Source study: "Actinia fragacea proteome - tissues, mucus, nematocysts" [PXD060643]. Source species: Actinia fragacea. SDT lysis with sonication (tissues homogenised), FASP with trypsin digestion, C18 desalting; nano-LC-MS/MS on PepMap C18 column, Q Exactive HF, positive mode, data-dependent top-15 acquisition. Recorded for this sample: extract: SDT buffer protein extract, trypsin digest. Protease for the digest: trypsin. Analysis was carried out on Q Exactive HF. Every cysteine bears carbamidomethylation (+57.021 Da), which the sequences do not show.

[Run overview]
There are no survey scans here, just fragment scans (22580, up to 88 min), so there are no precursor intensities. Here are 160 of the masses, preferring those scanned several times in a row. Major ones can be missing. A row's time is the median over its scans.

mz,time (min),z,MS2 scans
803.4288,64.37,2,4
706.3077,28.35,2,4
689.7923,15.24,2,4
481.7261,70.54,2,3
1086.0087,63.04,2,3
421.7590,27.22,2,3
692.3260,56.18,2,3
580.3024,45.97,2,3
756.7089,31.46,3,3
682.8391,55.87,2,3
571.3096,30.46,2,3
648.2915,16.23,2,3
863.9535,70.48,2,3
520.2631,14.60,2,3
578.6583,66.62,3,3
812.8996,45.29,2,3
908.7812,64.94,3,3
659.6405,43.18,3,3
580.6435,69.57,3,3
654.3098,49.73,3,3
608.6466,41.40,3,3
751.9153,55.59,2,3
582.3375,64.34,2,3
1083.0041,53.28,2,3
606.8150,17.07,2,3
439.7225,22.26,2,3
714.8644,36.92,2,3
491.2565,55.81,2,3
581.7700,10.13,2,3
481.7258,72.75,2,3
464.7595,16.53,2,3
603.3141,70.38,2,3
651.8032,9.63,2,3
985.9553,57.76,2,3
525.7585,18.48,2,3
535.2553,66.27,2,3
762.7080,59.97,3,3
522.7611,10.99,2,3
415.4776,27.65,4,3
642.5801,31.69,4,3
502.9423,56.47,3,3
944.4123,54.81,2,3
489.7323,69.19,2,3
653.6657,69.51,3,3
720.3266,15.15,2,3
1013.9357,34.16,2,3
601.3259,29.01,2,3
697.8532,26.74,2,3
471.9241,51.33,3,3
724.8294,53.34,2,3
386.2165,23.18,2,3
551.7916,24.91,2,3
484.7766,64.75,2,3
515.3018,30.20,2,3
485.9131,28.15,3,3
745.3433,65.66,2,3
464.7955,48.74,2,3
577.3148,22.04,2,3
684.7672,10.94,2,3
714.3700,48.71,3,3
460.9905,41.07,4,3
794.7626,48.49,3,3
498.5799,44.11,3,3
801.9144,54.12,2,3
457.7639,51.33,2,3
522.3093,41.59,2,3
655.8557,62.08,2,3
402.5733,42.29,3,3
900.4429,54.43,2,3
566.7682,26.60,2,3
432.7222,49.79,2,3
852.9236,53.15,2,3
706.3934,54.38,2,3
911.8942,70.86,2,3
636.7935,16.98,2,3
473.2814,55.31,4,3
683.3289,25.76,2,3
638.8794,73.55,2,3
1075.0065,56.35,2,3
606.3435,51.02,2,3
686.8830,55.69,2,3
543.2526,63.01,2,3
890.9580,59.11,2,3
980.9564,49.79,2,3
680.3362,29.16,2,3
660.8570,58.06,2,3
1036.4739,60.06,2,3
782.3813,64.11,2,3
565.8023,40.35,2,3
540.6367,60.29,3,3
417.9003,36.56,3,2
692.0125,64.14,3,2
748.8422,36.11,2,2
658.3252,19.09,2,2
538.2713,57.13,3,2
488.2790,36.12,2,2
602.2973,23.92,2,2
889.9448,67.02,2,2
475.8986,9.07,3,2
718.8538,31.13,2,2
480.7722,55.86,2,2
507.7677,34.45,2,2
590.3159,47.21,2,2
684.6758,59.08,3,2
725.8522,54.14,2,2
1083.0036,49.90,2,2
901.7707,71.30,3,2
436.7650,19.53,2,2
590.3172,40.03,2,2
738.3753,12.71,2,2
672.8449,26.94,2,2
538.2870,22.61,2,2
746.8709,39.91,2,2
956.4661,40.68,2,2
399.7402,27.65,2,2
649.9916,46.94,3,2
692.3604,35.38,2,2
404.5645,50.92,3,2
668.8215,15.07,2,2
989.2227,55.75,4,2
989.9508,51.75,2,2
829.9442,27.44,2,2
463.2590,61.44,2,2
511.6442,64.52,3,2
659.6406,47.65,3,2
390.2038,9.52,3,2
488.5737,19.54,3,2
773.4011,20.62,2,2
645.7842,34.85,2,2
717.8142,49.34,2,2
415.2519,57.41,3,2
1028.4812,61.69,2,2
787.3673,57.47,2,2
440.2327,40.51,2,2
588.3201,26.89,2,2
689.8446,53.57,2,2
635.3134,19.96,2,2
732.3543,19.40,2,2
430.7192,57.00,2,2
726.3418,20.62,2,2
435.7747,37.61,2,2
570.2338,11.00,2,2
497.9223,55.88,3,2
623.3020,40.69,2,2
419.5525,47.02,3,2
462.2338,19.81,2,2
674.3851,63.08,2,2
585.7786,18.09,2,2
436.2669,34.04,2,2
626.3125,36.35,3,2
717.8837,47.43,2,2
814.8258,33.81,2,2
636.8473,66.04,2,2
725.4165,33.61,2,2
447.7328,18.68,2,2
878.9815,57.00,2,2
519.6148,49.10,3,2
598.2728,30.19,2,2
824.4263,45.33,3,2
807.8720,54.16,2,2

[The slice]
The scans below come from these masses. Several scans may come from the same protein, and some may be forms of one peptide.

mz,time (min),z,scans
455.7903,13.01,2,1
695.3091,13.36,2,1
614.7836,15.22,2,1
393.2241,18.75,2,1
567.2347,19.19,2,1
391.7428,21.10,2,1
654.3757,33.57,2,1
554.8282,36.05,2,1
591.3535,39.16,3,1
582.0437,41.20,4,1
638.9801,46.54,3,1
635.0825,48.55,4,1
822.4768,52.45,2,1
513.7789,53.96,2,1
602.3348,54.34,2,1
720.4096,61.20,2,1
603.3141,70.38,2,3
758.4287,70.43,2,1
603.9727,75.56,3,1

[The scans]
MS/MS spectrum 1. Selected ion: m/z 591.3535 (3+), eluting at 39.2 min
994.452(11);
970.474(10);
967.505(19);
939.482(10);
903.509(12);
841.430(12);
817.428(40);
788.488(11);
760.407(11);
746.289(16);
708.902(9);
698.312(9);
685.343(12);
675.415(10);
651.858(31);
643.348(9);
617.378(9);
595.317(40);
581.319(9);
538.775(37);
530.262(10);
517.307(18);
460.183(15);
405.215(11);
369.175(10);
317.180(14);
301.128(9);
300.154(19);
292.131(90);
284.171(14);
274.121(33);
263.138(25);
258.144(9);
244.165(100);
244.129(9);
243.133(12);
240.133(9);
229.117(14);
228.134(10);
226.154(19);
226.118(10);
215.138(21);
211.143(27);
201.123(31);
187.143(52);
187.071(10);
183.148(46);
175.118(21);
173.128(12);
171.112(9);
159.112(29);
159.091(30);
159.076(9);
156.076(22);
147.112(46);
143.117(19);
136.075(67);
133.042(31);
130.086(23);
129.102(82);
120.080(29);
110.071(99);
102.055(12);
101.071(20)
Suggested sequence: KDINAQAPTHLLIIPK
Confidence in the match: moderate
Annotated peaks:
994.452(11) ?;
970.474(10) ?;
967.505(19) ?;
939.482(10) b9;
903.509(12) ?;
841.430(12) ?;
817.428(40) ?;
788.488(11) ?;
760.407(11) ?;
746.289(16) ?;
708.902(9) ?;
698.312(9) ?;
685.343(12) ?;
675.415(10) PTHLLI internal;
651.858(31) b12++;
643.348(9) b12-NH3++;
617.378(9) ?;
595.317(40) b11++;
581.319(9) ?;
538.775(37) b10++;
530.262(10) b10-NH3++;
517.307(18) ?;
460.183(15) ?;
405.215(11) ?;
369.175(10) ?;
317.180(14) ?;
301.128(9) ?;
300.154(19) ?;
292.131(90) ?;
284.171(14) ?;
274.121(33) ?;
263.138(25) b5-NH3++;
258.144(9) ?;
244.165(100) y2;
244.129(9) b2;
243.133(12) ?;
240.133(9) ?;
229.117(14) ?;
228.134(10) ?;
226.154(19) y2-H2O;
226.118(10) b2-H2O;
215.138(21) ?;
211.143(27) ?;
201.123(31) ?;
187.143(52) ?;
187.071(10) ?;
183.148(46) ?;
175.118(21) ?;
173.128(12) ?;
171.112(9) ?;
159.112(29) ?;
159.091(30) ?;
159.076(9) ?;
156.076(22) ?;
147.112(46) y1;
143.117(19) ?;
136.075(67) ?;
133.042(31) ?;
130.086(23) y1-NH3;
129.102(82) y1-H2O;
120.080(29) ?;
110.071(99) H immonium;
102.055(12) ?;
101.071(20) Q immonium

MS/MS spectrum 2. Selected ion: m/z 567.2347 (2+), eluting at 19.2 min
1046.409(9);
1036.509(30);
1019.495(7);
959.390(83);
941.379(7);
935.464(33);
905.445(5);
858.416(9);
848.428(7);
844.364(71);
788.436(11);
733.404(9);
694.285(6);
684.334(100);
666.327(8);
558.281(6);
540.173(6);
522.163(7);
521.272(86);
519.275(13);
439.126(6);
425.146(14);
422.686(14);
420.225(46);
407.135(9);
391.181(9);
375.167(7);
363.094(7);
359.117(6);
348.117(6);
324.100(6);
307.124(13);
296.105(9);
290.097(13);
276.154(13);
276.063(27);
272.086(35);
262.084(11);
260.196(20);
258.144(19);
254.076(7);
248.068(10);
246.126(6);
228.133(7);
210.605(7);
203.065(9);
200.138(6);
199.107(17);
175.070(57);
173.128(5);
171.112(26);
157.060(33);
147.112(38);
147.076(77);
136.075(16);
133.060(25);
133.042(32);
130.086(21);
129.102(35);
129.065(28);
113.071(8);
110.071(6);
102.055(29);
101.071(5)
Suggested sequence: SSDCYTCLK
Confidence in the match: very high
Annotated peaks:
1046.409(9) ?;
1036.509(30) ?;
1019.495(7) ?;
959.390(83) y7;
941.379(7) y7-H2O;
935.464(33) ?;
905.445(5) ?;
858.416(9) ?;
848.428(7) ?;
844.364(71) y6;
788.436(11) ?;
733.404(9) ?;
694.285(6) ?;
684.334(100) y5;
666.327(8) y5-H2O;
558.281(6) ?;
540.173(6) DCYT internal;
522.163(7) ?;
521.272(86) y4;
519.275(13) ?;
439.126(6) DCY internal;
425.146(14) CYT internal;
422.686(14) y6++;
420.225(46) y3;
407.135(9) CYT-H2O internal;
391.181(9) ?;
375.167(7) TCL internal;
363.094(7) SDC internal;
359.117(6) ?;
348.117(6) ?;
324.100(6) CY internal;
307.124(13) ?;
296.105(9) CY-CO internal;
290.097(13) b3;
276.154(13) ?;
276.063(27) DC internal;
272.086(35) b3-H2O;
262.084(11) TC internal;
260.196(20) y2;
258.144(19) ?;
254.076(7) ?;
248.068(10) DC-CO internal;
246.126(6) ?;
228.133(7) ?;
210.605(7) ?;
203.065(9) SD internal;
200.138(6) ?;
199.107(17) ?;
175.070(57) b2;
173.128(5) ?;
171.112(26) ?;
157.060(33) b2-H2O;
147.112(38) y1;
147.076(77) a2;
136.075(16) Y immonium;
133.060(25) ?;
133.042(32) C(cam) immonium;
130.086(21) y1-NH3;
129.102(35) y1-H2O;
129.065(28) ?;
113.071(8) ?;
110.071(6) ?;
102.055(29) ?;
101.071(5) ?

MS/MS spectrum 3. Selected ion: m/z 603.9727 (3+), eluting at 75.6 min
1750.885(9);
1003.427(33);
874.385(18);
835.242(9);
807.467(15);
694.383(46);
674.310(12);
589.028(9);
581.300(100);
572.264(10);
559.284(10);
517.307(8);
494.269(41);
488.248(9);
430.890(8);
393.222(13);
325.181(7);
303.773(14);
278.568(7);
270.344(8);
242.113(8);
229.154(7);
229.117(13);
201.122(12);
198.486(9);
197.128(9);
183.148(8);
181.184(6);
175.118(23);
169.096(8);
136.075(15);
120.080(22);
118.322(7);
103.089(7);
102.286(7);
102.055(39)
Suggested sequence: YPNIADAEELLSTAFR
Confidence in the match: very high
Annotated peaks:
1750.885(9) ?;
1003.427(33) b9;
874.385(18) b8;
835.242(9) ?;
807.467(15) y7;
694.383(46) y6;
674.310(12) b6;
589.028(9) ?;
581.300(100) y5;
572.264(10) ?;
559.284(10) b5;
517.307(8) ?;
494.269(41) y4;
488.248(9) b4;
430.890(8) ?;
393.222(13) y3;
325.181(7) ?;
303.773(14) ?;
278.568(7) ?;
270.344(8) ?;
242.113(8) ?;
229.154(7) ?;
229.117(13) ?;
201.122(12) LS internal;
198.486(9) ?;
197.128(9) ?;
183.148(8) ?;
181.184(6) ?;
175.118(23) y1;
169.096(8) ?;
136.075(15) Y immonium;
120.080(22) F immonium;
118.322(7) ?;
103.089(7) ?;
102.286(7) ?;
102.055(39) E immonium

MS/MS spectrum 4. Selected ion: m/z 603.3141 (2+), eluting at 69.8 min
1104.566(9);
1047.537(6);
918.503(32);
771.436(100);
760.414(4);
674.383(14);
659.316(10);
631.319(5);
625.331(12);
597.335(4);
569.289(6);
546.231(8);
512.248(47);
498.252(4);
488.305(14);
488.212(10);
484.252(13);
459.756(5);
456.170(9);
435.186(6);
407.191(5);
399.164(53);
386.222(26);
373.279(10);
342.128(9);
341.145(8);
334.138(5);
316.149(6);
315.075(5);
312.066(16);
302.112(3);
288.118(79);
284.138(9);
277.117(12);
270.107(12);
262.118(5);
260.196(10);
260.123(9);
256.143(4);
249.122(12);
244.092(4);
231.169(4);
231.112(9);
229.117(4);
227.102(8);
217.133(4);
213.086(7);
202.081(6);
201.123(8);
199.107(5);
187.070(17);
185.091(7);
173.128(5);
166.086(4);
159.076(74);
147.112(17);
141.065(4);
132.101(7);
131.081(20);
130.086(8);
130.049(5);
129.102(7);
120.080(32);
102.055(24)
Suggested sequence: TGEFPWDIIK
Confidence in the match: very high
Annotated peaks:
1104.566(9) y9;
1047.537(6) y8;
918.503(32) y7;
771.436(100) y6;
760.414(4) ?;
674.383(14) y5;
659.316(10) ?;
631.319(5) ?;
625.331(12) PWDII internal;
597.335(4) ?;
569.289(6) ?;
546.231(8) FPWD internal;
512.248(47) PWDI internal;
498.252(4) ?;
488.305(14) y4;
488.212(10) ?;
484.252(13) ?;
459.756(5) y7++;
456.170(9) ?;
435.186(6) b4;
407.191(5) a4;
399.164(53) PWD internal;
386.222(26) y6++;
373.279(10) y3;
342.128(9) ?;
341.145(8) ?;
334.138(5) GEF internal;
316.149(6) ?;
315.075(5) ?;
312.066(16) ?;
302.112(3) WD internal;
288.118(79) b3;
284.138(9) PW internal;
277.117(12) EF internal;
270.107(12) b3-H2O;
262.118(5) ?;
260.196(10) y2;
260.123(9) a3;
256.143(4) PW-CO internal;
249.122(12) EF-CO internal;
244.092(4) ?;
231.169(4) ?;
231.112(9) ?;
229.117(4) DI internal;
227.102(8) ?;
217.133(4) ?;
213.086(7) ?;
202.081(6) ?;
201.123(8) DI-CO internal;
199.107(5) ?;
187.070(17) GE internal;
185.091(7) ?;
173.128(5) ?;
166.086(4) ?;
159.076(74) b2;
147.112(17) y1;
141.065(4) b2-H2O;
132.101(7) ?;
131.081(20) a2;
130.086(8) y1-NH3;
130.049(5) ?;
129.102(7) y1-H2O;
120.080(32) F immonium;
102.055(24) E immonium

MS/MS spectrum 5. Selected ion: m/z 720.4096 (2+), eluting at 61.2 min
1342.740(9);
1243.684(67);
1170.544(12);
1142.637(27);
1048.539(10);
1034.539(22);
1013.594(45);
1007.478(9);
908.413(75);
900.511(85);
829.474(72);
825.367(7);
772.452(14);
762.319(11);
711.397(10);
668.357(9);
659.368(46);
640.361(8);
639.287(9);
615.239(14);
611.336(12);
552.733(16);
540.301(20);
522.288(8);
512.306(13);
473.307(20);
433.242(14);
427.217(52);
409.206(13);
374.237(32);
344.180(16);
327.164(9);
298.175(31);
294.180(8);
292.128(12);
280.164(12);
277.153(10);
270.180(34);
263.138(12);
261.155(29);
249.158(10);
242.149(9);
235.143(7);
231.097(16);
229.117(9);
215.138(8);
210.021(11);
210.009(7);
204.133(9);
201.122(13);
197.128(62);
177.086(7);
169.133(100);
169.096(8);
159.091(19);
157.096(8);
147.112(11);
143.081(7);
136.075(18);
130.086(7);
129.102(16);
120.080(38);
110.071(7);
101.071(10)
Suggested sequence: PVTELAGIGEVLGGK
Confidence in the match: very high
Annotated peaks:
1342.740(9) y14;
1243.684(67) y13;
1170.544(12) ?;
1142.637(27) y12;
1048.539(10) ?;
1034.539(22) ?;
1013.594(45) y11;
1007.478(9) ?;
908.413(75) ?;
900.511(85) y10;
829.474(72) y9;
825.367(7) ?;
772.452(14) y8;
762.319(11) ?;
711.397(10) parent-H2O++;
668.357(9) b7;
659.368(46) y7;
640.361(8) a7;
639.287(9) ?;
615.239(14) ?;
611.336(12) b6;
552.733(16) ?;
540.301(20) b5;
522.288(8) b5-H2O;
512.306(13) a5;
473.307(20) y5;
433.242(14) ?;
427.217(52) b4;
409.206(13) b4-H2O;
374.237(32) y4;
344.180(16) TEL internal;
327.164(9) ?;
298.175(31) b3;
294.180(8) ?;
292.128(12) ?;
280.164(12) b3-H2O;
277.153(10) ?;
270.180(34) a3;
263.138(12) ?;
261.155(29) y3;
249.158(10) ?;
242.149(9) LAG internal;
235.143(7) ?;
231.097(16) TE internal;
229.117(9) EV internal;
215.138(8) ?;
210.021(11) ?;
210.009(7) ?;
204.133(9) y2;
201.122(13) VT internal;
197.128(62) b2;
177.086(7) ?;
169.133(100) a2;
169.096(8) ?;
159.091(19) ?;
157.096(8) ?;
147.112(11) y1;
143.081(7) ?;
136.075(18) ?;
130.086(7) y1-NH3;
129.102(16) y1-H2O;
120.080(38) ?;
110.071(7) ?;
101.071(10) ?

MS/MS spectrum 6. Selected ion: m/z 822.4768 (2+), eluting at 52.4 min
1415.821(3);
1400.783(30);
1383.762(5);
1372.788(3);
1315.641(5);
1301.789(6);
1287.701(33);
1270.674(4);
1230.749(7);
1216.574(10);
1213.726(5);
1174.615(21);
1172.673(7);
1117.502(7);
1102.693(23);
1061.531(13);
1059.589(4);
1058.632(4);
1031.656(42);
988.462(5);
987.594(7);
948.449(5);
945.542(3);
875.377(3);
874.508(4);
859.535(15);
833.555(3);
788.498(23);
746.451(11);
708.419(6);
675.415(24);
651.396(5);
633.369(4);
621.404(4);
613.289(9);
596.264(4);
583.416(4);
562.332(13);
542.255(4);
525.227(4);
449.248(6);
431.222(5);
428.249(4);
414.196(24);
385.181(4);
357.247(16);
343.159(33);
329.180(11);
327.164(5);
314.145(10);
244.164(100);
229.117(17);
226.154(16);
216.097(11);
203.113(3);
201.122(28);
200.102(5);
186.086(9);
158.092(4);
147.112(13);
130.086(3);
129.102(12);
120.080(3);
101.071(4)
Suggested sequence: DINAQAPTHLLIIPK
Confidence in the match: very high
Annotated peaks:
1415.821(3) y13;
1400.783(30) b13;
1383.762(5) b13-NH3;
1372.788(3) a13;
1315.641(5) ?;
1301.789(6) y12;
1287.701(33) b12;
1270.674(4) b12-NH3;
1230.749(7) y11;
1216.574(10) ?;
1213.726(5) y11-NH3;
1174.615(21) b11;
1172.673(7) ?;
1117.502(7) ?;
1102.693(23) y10;
1061.531(13) b10;
1059.589(4) ?;
1058.632(4) ?;
1031.656(42) y9;
988.462(5) ?;
987.594(7) ?;
948.449(5) b9;
945.542(3) ?;
875.377(3) ?;
874.508(4) ?;
859.535(15) ?;
833.555(3) y7;
788.498(23) ?;
746.451(11) ?;
708.419(6) y13++;
675.415(24) PTHLLI internal;
651.396(5) y12++;
633.369(4) ?;
621.404(4) ?;
613.289(9) b6;
596.264(4) b6-NH3;
583.416(4) y5;
562.332(13) PTHLL internal;
542.255(4) b5;
525.227(4) b5-NH3;
449.248(6) PTHL internal;
431.222(5) ?;
428.249(4) ?;
414.196(24) b4;
385.181(4) NAQA internal;
357.247(16) y3;
343.159(33) b3;
329.180(11) ?;
327.164(5) ?;
314.145(10) NAQ internal;
244.164(100) y2;
229.117(17) b2;
226.154(16) y2-H2O;
216.097(11) ?;
203.113(3) ?;
201.122(28) a2;
200.102(5) AQ internal;
186.086(9) NA internal;
158.092(4) NA-CO internal;
147.112(13) y1;
130.086(3) y1-NH3;
129.102(12) y1-H2O;
120.080(3) ?;
101.071(4) Q immonium

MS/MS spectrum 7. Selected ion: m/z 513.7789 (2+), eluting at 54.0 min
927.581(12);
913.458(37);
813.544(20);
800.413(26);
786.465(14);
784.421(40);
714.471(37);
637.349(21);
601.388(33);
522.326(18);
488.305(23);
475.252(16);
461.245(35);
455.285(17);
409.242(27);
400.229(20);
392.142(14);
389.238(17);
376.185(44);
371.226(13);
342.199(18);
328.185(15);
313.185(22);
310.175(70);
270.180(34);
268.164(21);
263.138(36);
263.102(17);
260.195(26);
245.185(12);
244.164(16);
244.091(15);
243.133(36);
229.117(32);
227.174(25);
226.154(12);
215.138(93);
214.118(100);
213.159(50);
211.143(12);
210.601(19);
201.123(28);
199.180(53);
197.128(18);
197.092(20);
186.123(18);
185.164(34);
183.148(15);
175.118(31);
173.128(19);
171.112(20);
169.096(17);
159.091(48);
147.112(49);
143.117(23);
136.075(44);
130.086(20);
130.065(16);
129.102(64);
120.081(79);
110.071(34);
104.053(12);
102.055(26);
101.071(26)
Suggested sequence: IEFDLVYK
Confidence in the match: very high
Annotated peaks:
927.581(12) ?;
913.458(37) y7;
813.544(20) ?;
800.413(26) ?;
786.465(14) ?;
784.421(40) y6;
714.471(37) ?;
637.349(21) y5;
601.388(33) ?;
522.326(18) y4;
488.305(23) ?;
475.252(16) FDLV internal;
461.245(35) ?;
455.285(17) ?;
409.242(27) y3;
400.229(20) ?;
392.142(14) EFD internal;
389.238(17) ?;
376.185(44) FDL internal;
371.226(13) ?;
342.199(18) ?;
328.185(15) DLV internal;
313.185(22) ?;
310.175(70) y2;
270.180(34) ?;
268.164(21) ?;
263.138(36) ?;
263.102(17) ?;
260.195(26) ?;
245.185(12) ?;
244.164(16) ?;
244.091(15) ?;
243.133(36) b2;
229.117(32) ?;
227.174(25) ?;
226.154(12) ?;
215.138(93) a2;
214.118(100) ?;
213.159(50) ?;
211.143(12) ?;
210.601(19) ?;
201.123(28) ?;
199.180(53) ?;
197.128(18) ?;
197.092(20) ?;
186.123(18) ?;
185.164(34) ?;
183.148(15) ?;
175.118(31) ?;
173.128(19) ?;
171.112(20) ?;
169.096(17) ?;
159.091(48) ?;
147.112(49) y1;
143.117(23) ?;
136.075(44) Y immonium;
130.086(20) y1-NH3;
130.065(16) ?;
129.102(64) y1-H2O;
120.081(79) F immonium;
110.071(34) ?;
104.053(12) ?;
102.055(26) E immonium;
101.071(26) ?

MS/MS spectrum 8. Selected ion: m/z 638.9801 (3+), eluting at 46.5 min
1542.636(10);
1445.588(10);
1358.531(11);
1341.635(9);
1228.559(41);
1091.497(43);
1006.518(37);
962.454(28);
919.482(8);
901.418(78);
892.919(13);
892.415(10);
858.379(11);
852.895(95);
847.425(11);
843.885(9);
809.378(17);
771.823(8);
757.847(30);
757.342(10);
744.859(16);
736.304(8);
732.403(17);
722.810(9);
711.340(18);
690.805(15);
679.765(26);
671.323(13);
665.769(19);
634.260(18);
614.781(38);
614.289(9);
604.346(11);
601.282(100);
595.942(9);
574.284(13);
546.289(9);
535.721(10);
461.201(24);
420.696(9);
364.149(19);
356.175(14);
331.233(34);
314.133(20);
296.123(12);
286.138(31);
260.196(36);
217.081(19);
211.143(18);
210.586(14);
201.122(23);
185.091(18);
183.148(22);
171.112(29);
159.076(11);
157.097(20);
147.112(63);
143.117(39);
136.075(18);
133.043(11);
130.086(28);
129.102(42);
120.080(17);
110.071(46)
Suggested sequence: IPSEFLHEDDQCIAIK
Confidence in the match: very high
Annotated peaks:
1542.636(10) ?;
1445.588(10) ?;
1358.531(11) ?;
1341.635(9) y11;
1228.559(41) y10;
1091.497(43) y9;
1006.518(37) ?;
962.454(28) y8;
919.482(8) ?;
901.418(78) y15++;
892.919(13) y15-H2O++ iso1;
892.415(10) y15-H2O++;
858.379(11) ?;
852.895(95) y14++;
847.425(11) y7;
843.885(9) y14-H2O++;
809.378(17) y13++;
771.823(8) ?;
757.847(30) ?;
757.342(10) ?;
744.859(16) y12++;
736.304(8) b12++;
732.403(17) y6;
722.810(9) ?;
711.340(18) PSEFLH internal;
690.805(15) ?;
679.765(26) ?;
671.323(13) y11++;
665.769(19) ?;
634.260(18) ?;
614.781(38) y10++;
614.289(9) ?;
604.346(11) y5;
601.282(100) y15+++;
595.942(9) ?;
574.284(13) b5;
546.289(9) a5;
535.721(10) ?;
461.201(24) PSEF internal;
420.696(9) ?;
364.149(19) SEF internal;
356.175(14) ?;
331.233(34) y3;
314.133(20) PSE internal;
296.123(12) PSE-H2O internal;
286.138(31) ?;
260.196(36) y2;
217.081(19) SE internal;
211.143(18) b2;
210.586(14) ?;
201.122(23) ?;
185.091(18) PS internal;
183.148(22) a2;
171.112(29) ?;
159.076(11) ?;
157.097(20) PS-CO internal;
147.112(63) y1;
143.117(39) ?;
136.075(18) ?;
133.043(11) C(cam) immonium;
130.086(28) y1-NH3;
129.102(42) y1-H2O;
120.080(17) F immonium;
110.071(46) H immonium

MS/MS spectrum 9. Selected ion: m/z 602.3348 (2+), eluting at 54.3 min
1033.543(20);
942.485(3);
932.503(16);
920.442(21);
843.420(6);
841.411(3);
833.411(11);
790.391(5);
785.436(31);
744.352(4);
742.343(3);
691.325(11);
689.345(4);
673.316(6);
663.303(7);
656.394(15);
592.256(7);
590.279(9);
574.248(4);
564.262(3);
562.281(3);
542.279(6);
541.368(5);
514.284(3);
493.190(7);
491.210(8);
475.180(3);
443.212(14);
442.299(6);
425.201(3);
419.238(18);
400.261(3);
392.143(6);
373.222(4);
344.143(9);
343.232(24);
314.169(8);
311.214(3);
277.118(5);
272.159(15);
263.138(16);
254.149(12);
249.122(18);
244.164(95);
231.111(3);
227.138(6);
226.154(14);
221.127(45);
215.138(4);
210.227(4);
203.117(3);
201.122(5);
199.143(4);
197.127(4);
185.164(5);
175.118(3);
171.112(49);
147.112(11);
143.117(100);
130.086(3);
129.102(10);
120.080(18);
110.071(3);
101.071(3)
Suggested sequence: GITFEDVVVPK
Confidence in the match: very high
Annotated peaks:
1033.543(20) y9;
942.485(3) b9-H2O;
932.503(16) y8;
920.442(21) ?;
843.420(6) b8-H2O;
841.411(3) ?;
833.411(11) ?;
790.391(5) ?;
785.436(31) y7;
744.352(4) b7-H2O;
742.343(3) ?;
691.325(11) ?;
689.345(4) ?;
673.316(6) ?;
663.303(7) ?;
656.394(15) y6;
592.256(7) ?;
590.279(9) ?;
574.248(4) ?;
564.262(3) ?;
562.281(3) ?;
542.279(6) ?;
541.368(5) y5;
514.284(3) ?;
493.190(7) TFED internal;
491.210(8) FEDV internal;
475.180(3) ?;
443.212(14) EDVV internal;
442.299(6) y4;
425.201(3) ?;
419.238(18) ?;
400.261(3) ?;
392.143(6) FED internal;
373.222(4) ?;
344.143(9) EDV internal;
343.232(24) y3;
314.169(8) DVV internal;
311.214(3) ?;
277.118(5) FE internal;
272.159(15) b3;
263.138(16) ?;
254.149(12) b3-H2O;
249.122(18) TF internal;
244.164(95) y2;
231.111(3) TF-H2O internal;
227.138(6) y2-NH3;
226.154(14) y2-H2O;
221.127(45) TF-CO internal;
215.138(4) IT internal;
210.227(4) ?;
203.117(3) ?;
201.122(5) ?;
199.143(4) VV internal;
197.127(4) VP internal;
185.164(5) ?;
175.118(3) ?;
171.112(49) b2;
147.112(11) y1;
143.117(100) a2;
130.086(3) y1-NH3;
129.102(10) y1-H2O;
120.080(18) F immonium;
110.071(3) ?;
101.071(3) ?

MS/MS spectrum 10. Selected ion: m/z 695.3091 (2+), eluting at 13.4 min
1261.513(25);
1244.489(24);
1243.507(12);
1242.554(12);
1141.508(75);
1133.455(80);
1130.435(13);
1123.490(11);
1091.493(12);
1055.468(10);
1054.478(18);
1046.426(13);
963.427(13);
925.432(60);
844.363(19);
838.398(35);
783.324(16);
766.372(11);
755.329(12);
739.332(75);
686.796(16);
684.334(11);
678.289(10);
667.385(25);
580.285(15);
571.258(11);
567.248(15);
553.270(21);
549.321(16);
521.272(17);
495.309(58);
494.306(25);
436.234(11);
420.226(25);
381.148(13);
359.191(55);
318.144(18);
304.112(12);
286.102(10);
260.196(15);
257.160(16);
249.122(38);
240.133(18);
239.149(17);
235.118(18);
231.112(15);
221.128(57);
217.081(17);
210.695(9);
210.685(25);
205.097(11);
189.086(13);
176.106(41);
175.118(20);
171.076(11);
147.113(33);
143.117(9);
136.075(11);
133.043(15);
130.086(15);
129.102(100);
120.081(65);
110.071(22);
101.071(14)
Against scan 2, this peptide measures about 256.15 Da heavier. Shared peaks include that scan's y1, y2, y3, y4, y5 and y6.
Suggested sequence: KQSSDCYTCLK
Confidence in the match: very high
Annotated peaks:
1261.513(25) y10;
1244.489(24) y10-NH3;
1243.507(12) b10;
1242.554(12) ?;
1141.508(75) ?;
1133.455(80) y9;
1130.435(13) b9;
1123.490(11) ?;
1091.493(12) ?;
1055.468(10) ?;
1054.478(18) ?;
1046.426(13) y8;
963.427(13) ?;
925.432(60) ?;
844.363(19) y6;
838.398(35) ?;
783.324(16) ?;
766.372(11) ?;
755.329(12) ?;
739.332(75) ?;
686.796(16) parent-NH3++;
684.334(11) y5;
678.289(10) ?;
667.385(25) ?;
580.285(15) ?;
571.258(11) ?;
567.248(15) ?;
553.270(21) ?;
549.321(16) ?;
521.272(17) y4;
495.309(58) ?;
494.306(25) ?;
436.234(11) ?;
420.226(25) y3;
381.148(13) ?;
359.191(55) ?;
318.144(18) ?;
304.112(12) ?;
286.102(10) ?;
260.196(15) y2;
257.160(16) b2;
249.122(38) ?;
240.133(18) b2-NH3;
239.149(17) b2-H2O;
235.118(18) ?;
231.112(15) ?;
221.128(57) ?;
217.081(17) ?;
210.695(9) ?;
210.685(25) ?;
205.097(11) ?;
189.086(13) ?;
176.106(41) ?;
175.118(20) ?;
171.076(11) ?;
147.113(33) y1;
143.117(9) ?;
136.075(11) Y immonium;
133.043(15) C(cam) immonium;
130.086(15) y1-NH3;
129.102(100) y1-H2O;
120.081(65) ?;
110.071(22) ?;
101.071(14) Q immonium

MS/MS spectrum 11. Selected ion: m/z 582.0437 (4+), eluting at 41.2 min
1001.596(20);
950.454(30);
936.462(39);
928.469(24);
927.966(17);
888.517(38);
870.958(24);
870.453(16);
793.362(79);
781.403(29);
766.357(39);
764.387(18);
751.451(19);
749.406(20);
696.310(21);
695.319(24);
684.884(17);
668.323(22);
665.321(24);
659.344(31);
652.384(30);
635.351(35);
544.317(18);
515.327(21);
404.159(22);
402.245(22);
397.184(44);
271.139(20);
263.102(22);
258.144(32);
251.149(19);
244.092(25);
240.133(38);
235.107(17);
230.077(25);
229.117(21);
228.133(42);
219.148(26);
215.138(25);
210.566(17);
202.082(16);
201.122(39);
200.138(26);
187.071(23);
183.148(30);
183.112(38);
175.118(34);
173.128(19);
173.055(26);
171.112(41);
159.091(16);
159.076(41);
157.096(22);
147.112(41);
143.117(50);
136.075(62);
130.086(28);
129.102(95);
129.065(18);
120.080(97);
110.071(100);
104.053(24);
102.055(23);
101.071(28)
Suggested sequence: INDGADGGQEVMHIHVHLLGGR
Confidence in the match: very high
Annotated peaks:
1001.596(20) y9;
950.454(30) ?;
936.462(39) ?;
928.469(24) y17++ iso1;
927.966(17) y17++;
888.517(38) y8;
870.958(24) y16++ iso1;
870.453(16) y16++;
793.362(79) ?;
781.403(29) ?;
766.357(39) ?;
764.387(18) ?;
751.451(19) y7;
749.406(20) y13++;
696.310(21) ?;
695.319(24) ?;
684.884(17) y12++;
668.323(22) ?;
665.321(24) ?;
659.344(31) ?;
652.384(30) y6;
635.351(35) y11++;
544.317(18) ?;
515.327(21) y5;
404.159(22) ?;
402.245(22) y4;
397.184(44) ?;
271.139(20) ?;
263.102(22) ?;
258.144(32) ?;
251.149(19) ?;
244.092(25) DGA internal;
240.133(38) ?;
235.107(17) ?;
230.077(25) DGG internal;
229.117(21) ?;
228.133(42) b2;
219.148(26) ?;
215.138(25) ?;
210.566(17) ?;
202.082(16) ?;
201.122(39) ?;
200.138(26) a2;
187.071(23) ?;
183.148(30) ?;
183.112(38) ?;
175.118(34) y1;
173.128(19) ?;
173.055(26) ?;
171.112(41) ?;
159.091(16) ?;
159.076(41) ?;
157.096(22) ?;
147.112(41) ?;
143.117(50) ?;
136.075(62) ?;
130.086(28) ?;
129.102(95) ?;
129.065(18) ?;
120.080(97) ?;
110.071(100) H immonium;
104.053(24) M immonium;
102.055(23) E immonium;
101.071(28) Q immonium

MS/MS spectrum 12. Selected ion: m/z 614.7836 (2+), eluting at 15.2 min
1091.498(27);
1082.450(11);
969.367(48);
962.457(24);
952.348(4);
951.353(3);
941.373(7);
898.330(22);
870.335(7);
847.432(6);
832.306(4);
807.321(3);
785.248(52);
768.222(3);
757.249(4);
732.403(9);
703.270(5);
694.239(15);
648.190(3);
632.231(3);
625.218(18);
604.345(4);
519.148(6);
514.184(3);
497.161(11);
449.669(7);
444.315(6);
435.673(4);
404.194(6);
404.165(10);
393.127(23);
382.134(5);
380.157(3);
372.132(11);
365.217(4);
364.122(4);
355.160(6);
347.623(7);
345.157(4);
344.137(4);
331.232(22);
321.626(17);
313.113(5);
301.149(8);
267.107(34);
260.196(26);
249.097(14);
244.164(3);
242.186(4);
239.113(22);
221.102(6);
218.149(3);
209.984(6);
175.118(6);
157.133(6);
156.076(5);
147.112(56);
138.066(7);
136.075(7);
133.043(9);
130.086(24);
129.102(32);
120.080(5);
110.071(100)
Compared with scan 8, this peptide measures about 686.37 Da lighter. The peaks in common include scan 8's y1, y2, y3, y5, y6, y7, y8 and y9. Shifted by that mass, divided by the ion's charge: that scan's b12++ to 393.127 (b6++ here).
Suggested sequence: HEDDQCIAIK
Confidence in the match: very high
Annotated peaks:
1091.498(27) y9;
1082.450(11) b9;
969.367(48) b8;
962.457(24) y8;
952.348(4) b8-NH3;
951.353(3) b8-H2O;
941.373(7) a8;
898.330(22) b7;
870.335(7) a7;
847.432(6) y7;
832.306(4) ?;
807.321(3) ?;
785.248(52) b6;
768.222(3) b6-NH3;
757.249(4) a6;
732.403(9) y6;
703.270(5) ?;
694.239(15) ?;
648.190(3) ?;
632.231(3) ?;
625.218(18) b5;
604.345(4) y5;
519.148(6) DDQC internal;
514.184(3) ?;
497.161(11) b4;
449.669(7) b7++;
444.315(6) y4;
435.673(4) ?;
404.194(6) ?;
404.165(10) ?;
393.127(23) b6++;
382.134(5) b3;
380.157(3) ?;
372.132(11) ?;
365.217(4) ?;
364.122(4) b3-H2O;
355.160(6) ?;
347.623(7) ?;
345.157(4) CIA internal;
344.137(4) ?;
331.232(22) y3;
321.626(17) ?;
313.113(5) b5++;
301.149(8) ?;
267.107(34) b2;
260.196(26) y2;
249.097(14) b2-H2O;
244.164(3) ?;
242.186(4) y2-H2O;
239.113(22) a2;
221.102(6) ?;
218.149(3) ?;
209.984(6) ?;
175.118(6) ?;
157.133(6) ?;
156.076(5) ?;
147.112(56) y1;
138.066(7) ?;
136.075(7) ?;
133.043(9) C(cam) immonium;
130.086(24) y1-NH3;
129.102(32) y1-H2O;
120.080(5) ?;
110.071(100) H immonium

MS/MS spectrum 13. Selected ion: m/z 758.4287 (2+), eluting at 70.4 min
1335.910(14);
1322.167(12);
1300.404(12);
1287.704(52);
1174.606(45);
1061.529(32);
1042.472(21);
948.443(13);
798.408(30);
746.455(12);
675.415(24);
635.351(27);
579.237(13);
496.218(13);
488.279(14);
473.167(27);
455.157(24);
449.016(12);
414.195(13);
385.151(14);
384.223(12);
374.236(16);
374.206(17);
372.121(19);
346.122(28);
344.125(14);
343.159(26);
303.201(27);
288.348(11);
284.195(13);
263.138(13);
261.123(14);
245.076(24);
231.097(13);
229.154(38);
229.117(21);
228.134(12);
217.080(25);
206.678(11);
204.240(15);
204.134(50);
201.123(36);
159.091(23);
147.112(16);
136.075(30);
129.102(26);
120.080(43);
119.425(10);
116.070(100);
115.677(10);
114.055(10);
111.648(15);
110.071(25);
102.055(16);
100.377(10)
Compared with scan 6, the neutral mass is about 128.10 Da lighter. Shared peaks include scan 6's b2, b3, b4, b9, b10, b11 and b12. Moved by the same mass: scan 6's y2 to 116.070 (y1 here), y3 to 229.154 (y2 here).
Suggested sequence: DINAQAPTHLLIIP
Confidence in the match: very high
Annotated peaks:
1335.910(14) ?;
1322.167(12) ?;
1300.404(12) ?;
1287.704(52) b12;
1174.606(45) b11;
1061.529(32) b10;
1042.472(21) ?;
948.443(13) b9;
798.408(30) ?;
746.455(12) ?;
675.415(24) PTHLLI internal;
635.351(27) b12-H2O++;
579.237(13) ?;
496.218(13) ?;
488.279(14) ?;
473.167(27) ?;
455.157(24) ?;
449.016(12) ?;
414.195(13) b4;
385.151(14) ?;
384.223(12) ?;
374.236(16) ?;
374.206(17) ?;
372.121(19) ?;
346.122(28) ?;
344.125(14) ?;
343.159(26) b3;
303.201(27) ?;
288.348(11) ?;
284.195(13) ?;
263.138(13) ?;
261.123(14) ?;
245.076(24) ?;
231.097(13) ?;
229.154(38) y2;
229.117(21) b2;
228.134(12) ?;
217.080(25) ?;
206.678(11) ?;
204.240(15) ?;
204.134(50) ?;
201.123(36) a2;
159.091(23) ?;
147.112(16) ?;
136.075(30) ?;
129.102(26) ?;
120.080(43) ?;
119.425(10) ?;
116.070(100) y1;
115.677(10) ?;
114.055(10) ?;
111.648(15) ?;
110.071(25) H immonium;
102.055(16) ?;
100.377(10) ?

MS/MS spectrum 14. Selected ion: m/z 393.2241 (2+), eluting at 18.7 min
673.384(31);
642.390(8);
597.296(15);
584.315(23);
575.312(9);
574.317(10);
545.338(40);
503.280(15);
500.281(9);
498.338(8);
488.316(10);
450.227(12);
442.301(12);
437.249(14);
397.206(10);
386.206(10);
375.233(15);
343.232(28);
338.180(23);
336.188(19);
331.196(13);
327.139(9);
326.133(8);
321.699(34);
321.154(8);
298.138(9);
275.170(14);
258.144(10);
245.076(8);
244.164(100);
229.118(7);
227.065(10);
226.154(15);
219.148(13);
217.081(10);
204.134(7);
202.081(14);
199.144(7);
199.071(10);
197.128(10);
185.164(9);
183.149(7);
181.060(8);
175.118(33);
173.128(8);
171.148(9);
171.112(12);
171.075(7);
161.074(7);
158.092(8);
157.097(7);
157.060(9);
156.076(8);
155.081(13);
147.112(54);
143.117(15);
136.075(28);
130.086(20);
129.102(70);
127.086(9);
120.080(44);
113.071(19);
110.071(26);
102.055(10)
Compared with scan 9, this peptide measures about 418.22 Da lighter. Shared peaks include scan 9's y1, y2, y3 and y4.
Suggested sequence: EDVVVPK
Confidence in the match: very high
Annotated peaks:
673.384(31) ?;
642.390(8) ?;
597.296(15) ?;
584.315(23) ?;
575.312(9) ?;
574.317(10) ?;
545.338(40) ?;
503.280(15) ?;
500.281(9) ?;
498.338(8) ?;
488.316(10) ?;
450.227(12) ?;
442.301(12) y4;
437.249(14) ?;
397.206(10) ?;
386.206(10) ?;
375.233(15) ?;
343.232(28) y3;
338.180(23) ?;
336.188(19) ?;
331.196(13) ?;
327.139(9) ?;
326.133(8) b3-H2O;
321.699(34) ?;
321.154(8) ?;
298.138(9) ?;
275.170(14) ?;
258.144(10) ?;
245.076(8) b2;
244.164(100) y2;
229.118(7) ?;
227.065(10) b2-H2O;
226.154(15) y2-H2O;
219.148(13) ?;
217.081(10) a2;
204.134(7) ?;
202.081(14) ?;
199.144(7) ?;
199.071(10) ?;
197.128(10) ?;
185.164(9) ?;
183.149(7) ?;
181.060(8) ?;
175.118(33) ?;
173.128(8) ?;
171.148(9) ?;
171.112(12) ?;
171.075(7) ?;
161.074(7) ?;
158.092(8) ?;
157.097(7) ?;
157.060(9) ?;
156.076(8) ?;
155.081(13) ?;
147.112(54) y1;
143.117(15) ?;
136.075(28) ?;
130.086(20) y1-NH3;
129.102(70) y1-H2O;
127.086(9) ?;
120.080(44) ?;
113.071(19) ?;
110.071(26) ?;
102.055(10) a1

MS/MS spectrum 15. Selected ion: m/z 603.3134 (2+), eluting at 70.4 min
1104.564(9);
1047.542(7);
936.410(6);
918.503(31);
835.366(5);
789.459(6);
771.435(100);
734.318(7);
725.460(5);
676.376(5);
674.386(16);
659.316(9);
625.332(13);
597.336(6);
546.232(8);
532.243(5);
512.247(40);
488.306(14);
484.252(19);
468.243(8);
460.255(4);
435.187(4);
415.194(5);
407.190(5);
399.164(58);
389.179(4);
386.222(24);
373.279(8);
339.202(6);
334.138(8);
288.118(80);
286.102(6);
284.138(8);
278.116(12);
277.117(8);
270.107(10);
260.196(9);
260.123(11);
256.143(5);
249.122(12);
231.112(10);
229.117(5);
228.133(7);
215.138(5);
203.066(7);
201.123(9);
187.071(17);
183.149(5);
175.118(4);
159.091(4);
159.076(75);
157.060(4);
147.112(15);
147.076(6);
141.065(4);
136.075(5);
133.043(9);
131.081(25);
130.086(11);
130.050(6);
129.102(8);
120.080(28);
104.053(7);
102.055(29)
Same precursor as scan 4. Recurring here: that scan's y3, y4, y5, y6, y6++, y7, y8 and y9.
Suggested sequence: TGEFPWDIIK
Confidence in the match: very high
Annotated peaks:
1104.564(9) y9;
1047.542(7) y8;
936.410(6) ?;
918.503(31) y7;
835.366(5) ?;
789.459(6) ?;
771.435(100) y6;
734.318(7) ?;
725.460(5) ?;
676.376(5) ?;
674.386(16) y5;
659.316(9) ?;
625.332(13) PWDII internal;
597.336(6) ?;
546.232(8) FPWD internal;
532.243(5) ?;
512.247(40) PWDI internal;
488.306(14) y4;
484.252(19) ?;
468.243(8) ?;
460.255(4) ?;
435.187(4) b4;
415.194(5) WDI internal;
407.190(5) a4;
399.164(58) PWD internal;
389.179(4) ?;
386.222(24) y6++;
373.279(8) y3;
339.202(6) ?;
334.138(8) GEF internal;
288.118(80) b3;
286.102(6) ?;
284.138(8) PW internal;
278.116(12) ?;
277.117(8) EF internal;
270.107(10) b3-H2O;
260.196(9) y2;
260.123(11) a3;
256.143(5) PW-CO internal;
249.122(12) EF-CO internal;
231.112(10) ?;
229.117(5) DI internal;
228.133(7) ?;
215.138(5) ?;
203.066(7) ?;
201.123(9) DI-CO internal;
187.071(17) GE internal;
183.149(5) ?;
175.118(4) ?;
159.091(4) W immonium;
159.076(75) b2;
157.060(4) ?;
147.112(15) y1;
147.076(6) ?;
141.065(4) b2-H2O;
136.075(5) ?;
133.043(9) ?;
131.081(25) a2;
130.086(11) y1-NH3;
130.050(6) ?;
129.102(8) y1-H2O;
120.080(28) F immonium;
104.053(7) ?;
102.055(29) E immonium

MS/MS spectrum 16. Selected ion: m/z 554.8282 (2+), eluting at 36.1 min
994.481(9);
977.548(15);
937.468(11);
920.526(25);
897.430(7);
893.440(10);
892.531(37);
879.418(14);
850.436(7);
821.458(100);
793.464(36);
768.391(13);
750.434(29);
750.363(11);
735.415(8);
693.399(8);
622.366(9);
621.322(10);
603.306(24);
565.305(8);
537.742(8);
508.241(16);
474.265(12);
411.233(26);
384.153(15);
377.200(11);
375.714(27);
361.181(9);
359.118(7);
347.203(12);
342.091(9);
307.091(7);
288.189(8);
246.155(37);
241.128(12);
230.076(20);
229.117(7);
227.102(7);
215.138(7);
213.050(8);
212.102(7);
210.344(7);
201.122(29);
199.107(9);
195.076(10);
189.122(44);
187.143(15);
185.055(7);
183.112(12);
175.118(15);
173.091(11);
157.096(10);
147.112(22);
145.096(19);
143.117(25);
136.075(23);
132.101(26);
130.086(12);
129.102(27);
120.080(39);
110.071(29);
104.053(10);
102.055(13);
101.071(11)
Suggested sequence: TRPPVAAGAVGL
Confidence in the match: very high
Annotated peaks:
994.481(9) ?;
977.548(15) b11;
937.468(11) ?;
920.526(25) b10;
897.430(7) ?;
893.440(10) ?;
892.531(37) a10;
879.418(14) ?;
850.436(7) ?;
821.458(100) b9;
793.464(36) a9;
768.391(13) ?;
750.434(29) ?;
750.363(11) ?;
735.415(8) ?;
693.399(8) b7;
622.366(9) b6;
621.322(10) ?;
603.306(24) ?;
565.305(8) ?;
537.742(8) ?;
508.241(16) ?;
474.265(12) ?;
411.233(26) b9++;
384.153(15) ?;
377.200(11) ?;
375.714(27) b8++;
361.181(9) ?;
359.118(7) ?;
347.203(12) b7++;
342.091(9) ?;
307.091(7) ?;
288.189(8) y3;
246.155(37) ?;
241.128(12) b2-NH3;
230.076(20) ?;
229.117(7) ?;
227.102(7) ?;
215.138(7) ?;
213.050(8) ?;
212.102(7) ?;
210.344(7) ?;
201.122(29) ?;
199.107(9) ?;
195.076(10) ?;
189.122(44) y2;
187.143(15) ?;
185.055(7) ?;
183.112(12) ?;
175.118(15) ?;
173.091(11) ?;
157.096(10) ?;
147.112(22) ?;
145.096(19) ?;
143.117(25) ?;
136.075(23) ?;
132.101(26) y1;
130.086(12) ?;
129.102(27) ?;
120.080(39) ?;
110.071(29) ?;
104.053(10) ?;
102.055(13) ?;
101.071(11) ?

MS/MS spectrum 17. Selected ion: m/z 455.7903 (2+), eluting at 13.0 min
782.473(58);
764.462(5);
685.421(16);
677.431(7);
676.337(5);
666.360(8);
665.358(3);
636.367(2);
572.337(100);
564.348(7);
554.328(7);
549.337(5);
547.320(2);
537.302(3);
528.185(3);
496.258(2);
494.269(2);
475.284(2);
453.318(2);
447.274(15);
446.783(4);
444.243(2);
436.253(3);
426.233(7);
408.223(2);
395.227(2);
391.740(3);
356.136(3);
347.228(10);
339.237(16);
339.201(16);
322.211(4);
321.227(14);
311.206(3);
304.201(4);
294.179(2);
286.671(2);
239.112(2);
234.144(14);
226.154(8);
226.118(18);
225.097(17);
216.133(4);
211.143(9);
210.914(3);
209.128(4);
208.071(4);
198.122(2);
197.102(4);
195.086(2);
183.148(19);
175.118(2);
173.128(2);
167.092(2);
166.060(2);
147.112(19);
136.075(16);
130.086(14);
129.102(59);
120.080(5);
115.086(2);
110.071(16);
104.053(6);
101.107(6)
Suggested sequence: KPIPQLSK
Confidence in the match: very high
Annotated peaks:
782.473(58) y7;
764.462(5) b7;
685.421(16) y6;
677.431(7) b6;
676.337(5) ?;
666.360(8) ?;
665.358(3) ?;
636.367(2) PIPQLS internal;
572.337(100) y5;
564.348(7) b5;
554.328(7) y5-H2O;
549.337(5) PIPQL internal;
547.320(2) b5-NH3;
537.302(3) ?;
528.185(3) ?;
496.258(2) ?;
494.269(2) ?;
475.284(2) y4;
453.318(2) ?;
447.274(15) parent-NH3++;
446.783(4) parent-H2O++;
444.243(2) ?;
436.253(3) PIPQ internal;
426.233(7) PQLS internal;
408.223(2) ?;
395.227(2) ?;
391.740(3) y7++;
356.136(3) ?;
347.228(10) y3;
339.237(16) b3;
339.201(16) IPQ internal;
322.211(4) b3-NH3;
321.227(14) b3-H2O;
311.206(3) ?;
304.201(4) ?;
294.179(2) ?;
286.671(2) y5++;
239.112(2) ?;
234.144(14) y2;
226.154(8) b2;
226.118(18) PQ internal;
225.097(17) ?;
216.133(4) y2-H2O;
211.143(9) PI internal;
210.914(3) ?;
209.128(4) b2-NH3;
208.071(4) ?;
198.122(2) PQ-CO internal;
197.102(4) ?;
195.086(2) ?;
183.148(19) PI-CO internal;
175.118(2) ?;
173.128(2) ?;
167.092(2) ?;
166.060(2) ?;
147.112(19) y1;
136.075(16) ?;
130.086(14) y1-NH3;
129.102(59) y1-H2O;
120.080(5) ?;
115.086(2) ?;
110.071(16) ?;
104.053(6) ?;
101.107(6) a1

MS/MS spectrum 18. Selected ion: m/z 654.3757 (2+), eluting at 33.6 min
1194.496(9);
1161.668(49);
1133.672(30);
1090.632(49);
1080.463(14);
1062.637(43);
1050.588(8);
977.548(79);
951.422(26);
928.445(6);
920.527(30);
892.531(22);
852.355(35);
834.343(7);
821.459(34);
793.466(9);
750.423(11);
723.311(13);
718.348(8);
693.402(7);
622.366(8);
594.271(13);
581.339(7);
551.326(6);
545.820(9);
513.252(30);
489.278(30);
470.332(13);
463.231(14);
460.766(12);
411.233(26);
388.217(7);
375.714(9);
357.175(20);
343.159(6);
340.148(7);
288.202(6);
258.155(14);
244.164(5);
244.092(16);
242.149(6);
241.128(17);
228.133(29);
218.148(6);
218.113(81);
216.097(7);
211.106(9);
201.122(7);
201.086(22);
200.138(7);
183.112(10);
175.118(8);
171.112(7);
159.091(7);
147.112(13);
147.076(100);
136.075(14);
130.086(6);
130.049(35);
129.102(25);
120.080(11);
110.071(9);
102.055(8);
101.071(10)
Compared with scan 16, this peptide measures about 199.10 Da heavier. Shared peaks include scan 16's b6, b7, b8++, b9, b9++, b10 and b11. Shifted by that mass: that scan's y2 to 388.217 (y4 here).
Suggested sequence: TRPPVAAGAVGLAQ
Confidence in the match: very high
Annotated peaks:
1194.496(9) ?;
1161.668(49) b13;
1133.672(30) a13;
1090.632(49) b12;
1080.463(14) ?;
1062.637(43) a12;
1050.588(8) y12;
977.548(79) b11;
951.422(26) ?;
928.445(6) ?;
920.527(30) b10;
892.531(22) a10;
852.355(35) ?;
834.343(7) ?;
821.459(34) b9;
793.466(9) a9;
750.423(11) b8;
723.311(13) ?;
718.348(8) ?;
693.402(7) b7;
622.366(8) b6;
594.271(13) ?;
581.339(7) b13++;
551.326(6) b5;
545.820(9) b12++;
513.252(30) ?;
489.278(30) b11++;
470.332(13) ?;
463.231(14) ?;
460.766(12) b10++;
411.233(26) b9++;
388.217(7) y4;
375.714(9) b8++;
357.175(20) ?;
343.159(6) ?;
340.148(7) ?;
288.202(6) ?;
258.155(14) b2;
244.164(5) ?;
244.092(16) ?;
242.149(6) VAA internal;
241.128(17) b2-NH3;
228.133(29) GAV internal;
218.148(6) ?;
218.113(81) y2;
216.097(7) ?;
211.106(9) ?;
201.122(7) ?;
201.086(22) y2-NH3;
200.138(7) ?;
183.112(10) ?;
175.118(8) ?;
171.112(7) VA internal;
159.091(7) ?;
147.112(13) ?;
147.076(100) y1;
136.075(14) ?;
130.086(6) ?;
130.049(35) y1-NH3;
129.102(25) ?;
120.080(11) ?;
110.071(9) ?;
102.055(8) ?;
101.071(10) Q immonium

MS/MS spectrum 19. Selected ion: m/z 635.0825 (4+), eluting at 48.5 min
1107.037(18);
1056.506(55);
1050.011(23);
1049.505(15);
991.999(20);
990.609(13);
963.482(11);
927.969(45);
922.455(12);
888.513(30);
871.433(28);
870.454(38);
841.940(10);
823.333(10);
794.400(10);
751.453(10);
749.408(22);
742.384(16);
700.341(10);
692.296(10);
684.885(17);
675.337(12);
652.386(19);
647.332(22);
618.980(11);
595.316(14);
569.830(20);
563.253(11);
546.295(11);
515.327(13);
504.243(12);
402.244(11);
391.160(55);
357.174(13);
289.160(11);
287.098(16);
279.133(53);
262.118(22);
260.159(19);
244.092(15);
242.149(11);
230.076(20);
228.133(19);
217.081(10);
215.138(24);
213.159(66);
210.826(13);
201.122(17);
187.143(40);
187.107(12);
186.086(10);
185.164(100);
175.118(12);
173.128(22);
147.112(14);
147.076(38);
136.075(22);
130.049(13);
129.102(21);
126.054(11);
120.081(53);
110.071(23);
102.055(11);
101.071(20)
Compared with scan 11, this peptide measures about 212.16 Da heavier. The peaks in common include scan 11's y5, y6, y7, y8, y12++, y13++, y16++ and y17++.
Suggested sequence: IVINDGADGGQEVMHIHVHLLGGR
Confidence in the match: very high
Annotated peaks:
1107.037(18) ?;
1056.506(55) ?;
1050.011(23) y20++ iso1;
1049.505(15) y20++;
991.999(20) y19++;
990.609(13) ?;
963.482(11) y18++;
927.969(45) y17++;
922.455(12) ?;
888.513(30) y8;
871.433(28) ?;
870.454(38) y16++;
841.940(10) y15++;
823.333(10) ?;
794.400(10) ?;
751.453(10) y7;
749.408(22) y13++;
742.384(16) ?;
700.341(10) ?;
692.296(10) ?;
684.885(17) y12++;
675.337(12) ?;
652.386(19) y6;
647.332(22) ?;
618.980(11) y17+++;
595.316(14) ?;
569.830(20) y10++;
563.253(11) ?;
546.295(11) ?;
515.327(13) y5;
504.243(12) ?;
402.244(11) y4;
391.160(55) ?;
357.174(13) QEV internal;
289.160(11) y3;
287.098(16) NDG internal;
279.133(53) ?;
262.118(22) ?;
260.159(19) ?;
244.092(15) DGA internal;
242.149(11) ?;
230.076(20) DGG internal;
228.133(19) LGG internal;
217.081(10) ?;
215.138(24) ?;
213.159(66) b2;
210.826(13) ?;
201.122(17) ?;
187.143(40) ?;
187.107(12) ?;
186.086(10) ?;
185.164(100) a2;
175.118(12) y1;
173.128(22) ?;
147.112(14) ?;
147.076(38) ?;
136.075(22) ?;
130.049(13) ?;
129.102(21) ?;
126.054(11) ?;
120.081(53) ?;
110.071(23) H immonium;
102.055(11) E immonium;
101.071(20) Q immonium

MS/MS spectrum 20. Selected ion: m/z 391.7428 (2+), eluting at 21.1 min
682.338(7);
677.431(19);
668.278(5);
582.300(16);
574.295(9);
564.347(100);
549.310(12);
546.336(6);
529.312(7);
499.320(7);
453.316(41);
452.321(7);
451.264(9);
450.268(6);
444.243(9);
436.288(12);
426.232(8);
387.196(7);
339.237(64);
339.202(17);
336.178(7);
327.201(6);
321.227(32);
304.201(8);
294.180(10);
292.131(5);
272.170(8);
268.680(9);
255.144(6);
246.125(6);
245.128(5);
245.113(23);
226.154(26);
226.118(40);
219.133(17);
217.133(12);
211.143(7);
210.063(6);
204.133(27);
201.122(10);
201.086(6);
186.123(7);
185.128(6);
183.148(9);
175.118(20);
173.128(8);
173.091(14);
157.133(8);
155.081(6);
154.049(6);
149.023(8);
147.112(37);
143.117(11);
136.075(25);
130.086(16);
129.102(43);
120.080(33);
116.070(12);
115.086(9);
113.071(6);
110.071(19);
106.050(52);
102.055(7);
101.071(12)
Against scan 17, the neutral mass is about 128.10 Da lighter. Shared peaks include that scan's b2, b3, b5 and b6. Moved by the same mass: that scan's y2 to 106.050 (y1 here), y3 to 219.133 (y2 here), y5 to 444.243 (y4 here).
Suggested sequence: KPIPQLS
Confidence in the match: high
Annotated peaks:
682.338(7) ?;
677.431(19) b6;
668.278(5) ?;
582.300(16) ?;
574.295(9) ?;
564.347(100) b5;
549.310(12) ?;
546.336(6) b5-H2O;
529.312(7) ?;
499.320(7) ?;
453.316(41) ?;
452.321(7) ?;
451.264(9) ?;
450.268(6) ?;
444.243(9) y4;
436.288(12) b4;
426.232(8) y4-H2O;
387.196(7) ?;
339.237(64) b3;
339.202(17) IPQ internal;
336.178(7) ?;
327.201(6) ?;
321.227(32) b3-H2O;
304.201(8) ?;
294.180(10) ?;
292.131(5) ?;
272.170(8) ?;
268.680(9) ?;
255.144(6) ?;
246.125(6) ?;
245.128(5) ?;
245.113(23) ?;
226.154(26) b2;
226.118(40) ?;
219.133(17) y2;
217.133(12) ?;
211.143(7) ?;
210.063(6) ?;
204.133(27) ?;
201.122(10) y2-H2O;
201.086(6) ?;
186.123(7) ?;
185.128(6) ?;
183.148(9) ?;
175.118(20) ?;
173.128(8) ?;
173.091(14) ?;
157.133(8) ?;
155.081(6) ?;
154.049(6) ?;
149.023(8) ?;
147.112(37) ?;
143.117(11) ?;
136.075(25) ?;
130.086(16) ?;
129.102(43) ?;
120.080(33) ?;
116.070(12) ?;
115.086(9) ?;
113.071(6) ?;
110.071(19) ?;
106.050(52) y1;
102.055(7) ?;
101.071(12) Q immonium

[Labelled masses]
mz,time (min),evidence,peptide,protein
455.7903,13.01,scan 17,KPIPQLSK,Histidine triad nucleotide-binding protein 1-like (A0A6P8IH83)
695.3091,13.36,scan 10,KQSSDCYTCLK,Barrier-to-autointegration factor-like protein (A0A6P8HSL3)
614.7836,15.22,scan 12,HEDDQCIAIK,Histidine triad nucleotide-binding protein 1-like (A0A6P8IH83)
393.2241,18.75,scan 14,EDVVVPK,"Medium-chain specific acyl-CoA dehydrogenase, mitochondrial (A0A6P8HX40)"
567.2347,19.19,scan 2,SSDCYTCLK,Barrier-to-autointegration factor-like protein (A0A6P8HSL3)
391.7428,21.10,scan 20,KPIPQLS,Histidine triad nucleotide-binding protein 1-like (A0A6P8IH83)
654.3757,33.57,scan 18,TRPPVAAGAVGLAQ,"Medium-chain specific acyl-CoA dehydrogenase, mitochondrial (A0A6P8HX40)"
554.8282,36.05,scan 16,TRPPVAAGAVGL,"Medium-chain specific acyl-CoA dehydrogenase, mitochondrial (A0A6P8HX40)"
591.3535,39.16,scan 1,KDINAQAPTHLLIIPK (uncertain),"Histidine triad nucleotide-binding protein 1-like (A0A6P8IH83), if the peptide is right"
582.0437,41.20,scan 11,INDGADGGQEVMHIHVHLLGGR,Histidine triad nucleotide-binding protein 1-like (A0A6P8IH83)
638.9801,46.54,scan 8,IPSEFLHEDDQCIAIK,Histidine triad nucleotide-binding protein 1-like (A0A6P8IH83)
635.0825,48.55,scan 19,IVINDGADGGQEVMHIHVHLLGGR,Histidine triad nucleotide-binding protein 1-like (A0A6P8IH83)
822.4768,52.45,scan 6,DINAQAPTHLLIIPK,Histidine triad nucleotide-binding protein 1-like (A0A6P8IH83)
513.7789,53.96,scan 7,IEFDLVYK,Uncharacterized protein LOC116306116 (A0A6P8IXB5)
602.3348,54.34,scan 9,GITFEDVVVPK,"Medium-chain specific acyl-CoA dehydrogenase, mitochondrial (A0A6P8HX40)"
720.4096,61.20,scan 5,PVTELAGIGEVLGGK,Barrier-to-autointegration factor-like protein (A0A6P8HSL3)
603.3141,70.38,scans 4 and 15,TGEFPWDIIK,"Medium-chain specific acyl-CoA dehydrogenase, mitochondrial (A0A6P8HX40)"
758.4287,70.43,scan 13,DINAQAPTHLLIIP,Histidine triad nucleotide-binding protein 1-like (A0A6P8IH83)
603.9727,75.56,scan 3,YPNIADAEELLSTAFR,Uncharacterized protein LOC116306116 (A0A6P8IXB5)

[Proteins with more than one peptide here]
- Scans 2, 5 and 10: 3 peptides of Barrier-to-autointegration factor-like protein (LOC116294882, A0A6P8HSL3, Actinia tenebrosa). These scans cover residues 20-34 and 73-83 of its 90 residues.
- Scans 3 and 7: 2 peptides of Uncharacterized protein LOC116306116 (LOC116306116, A0A6P8IXB5, Actinia tenebrosa). These scans cover residues 134-141 and 529-544 of its 558 residues.
- Scans 4, 9, 14, 15, 16 and 18: 5 peptides of Medium-chain specific acyl-CoA dehydrogenase, mitochondrial (LOC116293802, A0A6P8HX40, Actinia tenebrosa). These scans cover residues 81-90, 258-268 and 289-302 of its 433 residues.
- Scans 6, 8, 11, 12, 13, 17, 19 and 20: 8 peptides of Histidine triad nucleotide-binding protein 1-like (LOC116301312, A0A6P8IH83, Actinia tenebrosa). These scans cover residues 16-54 and 85-108 of its 115 residues. Scan 1 may belong here too.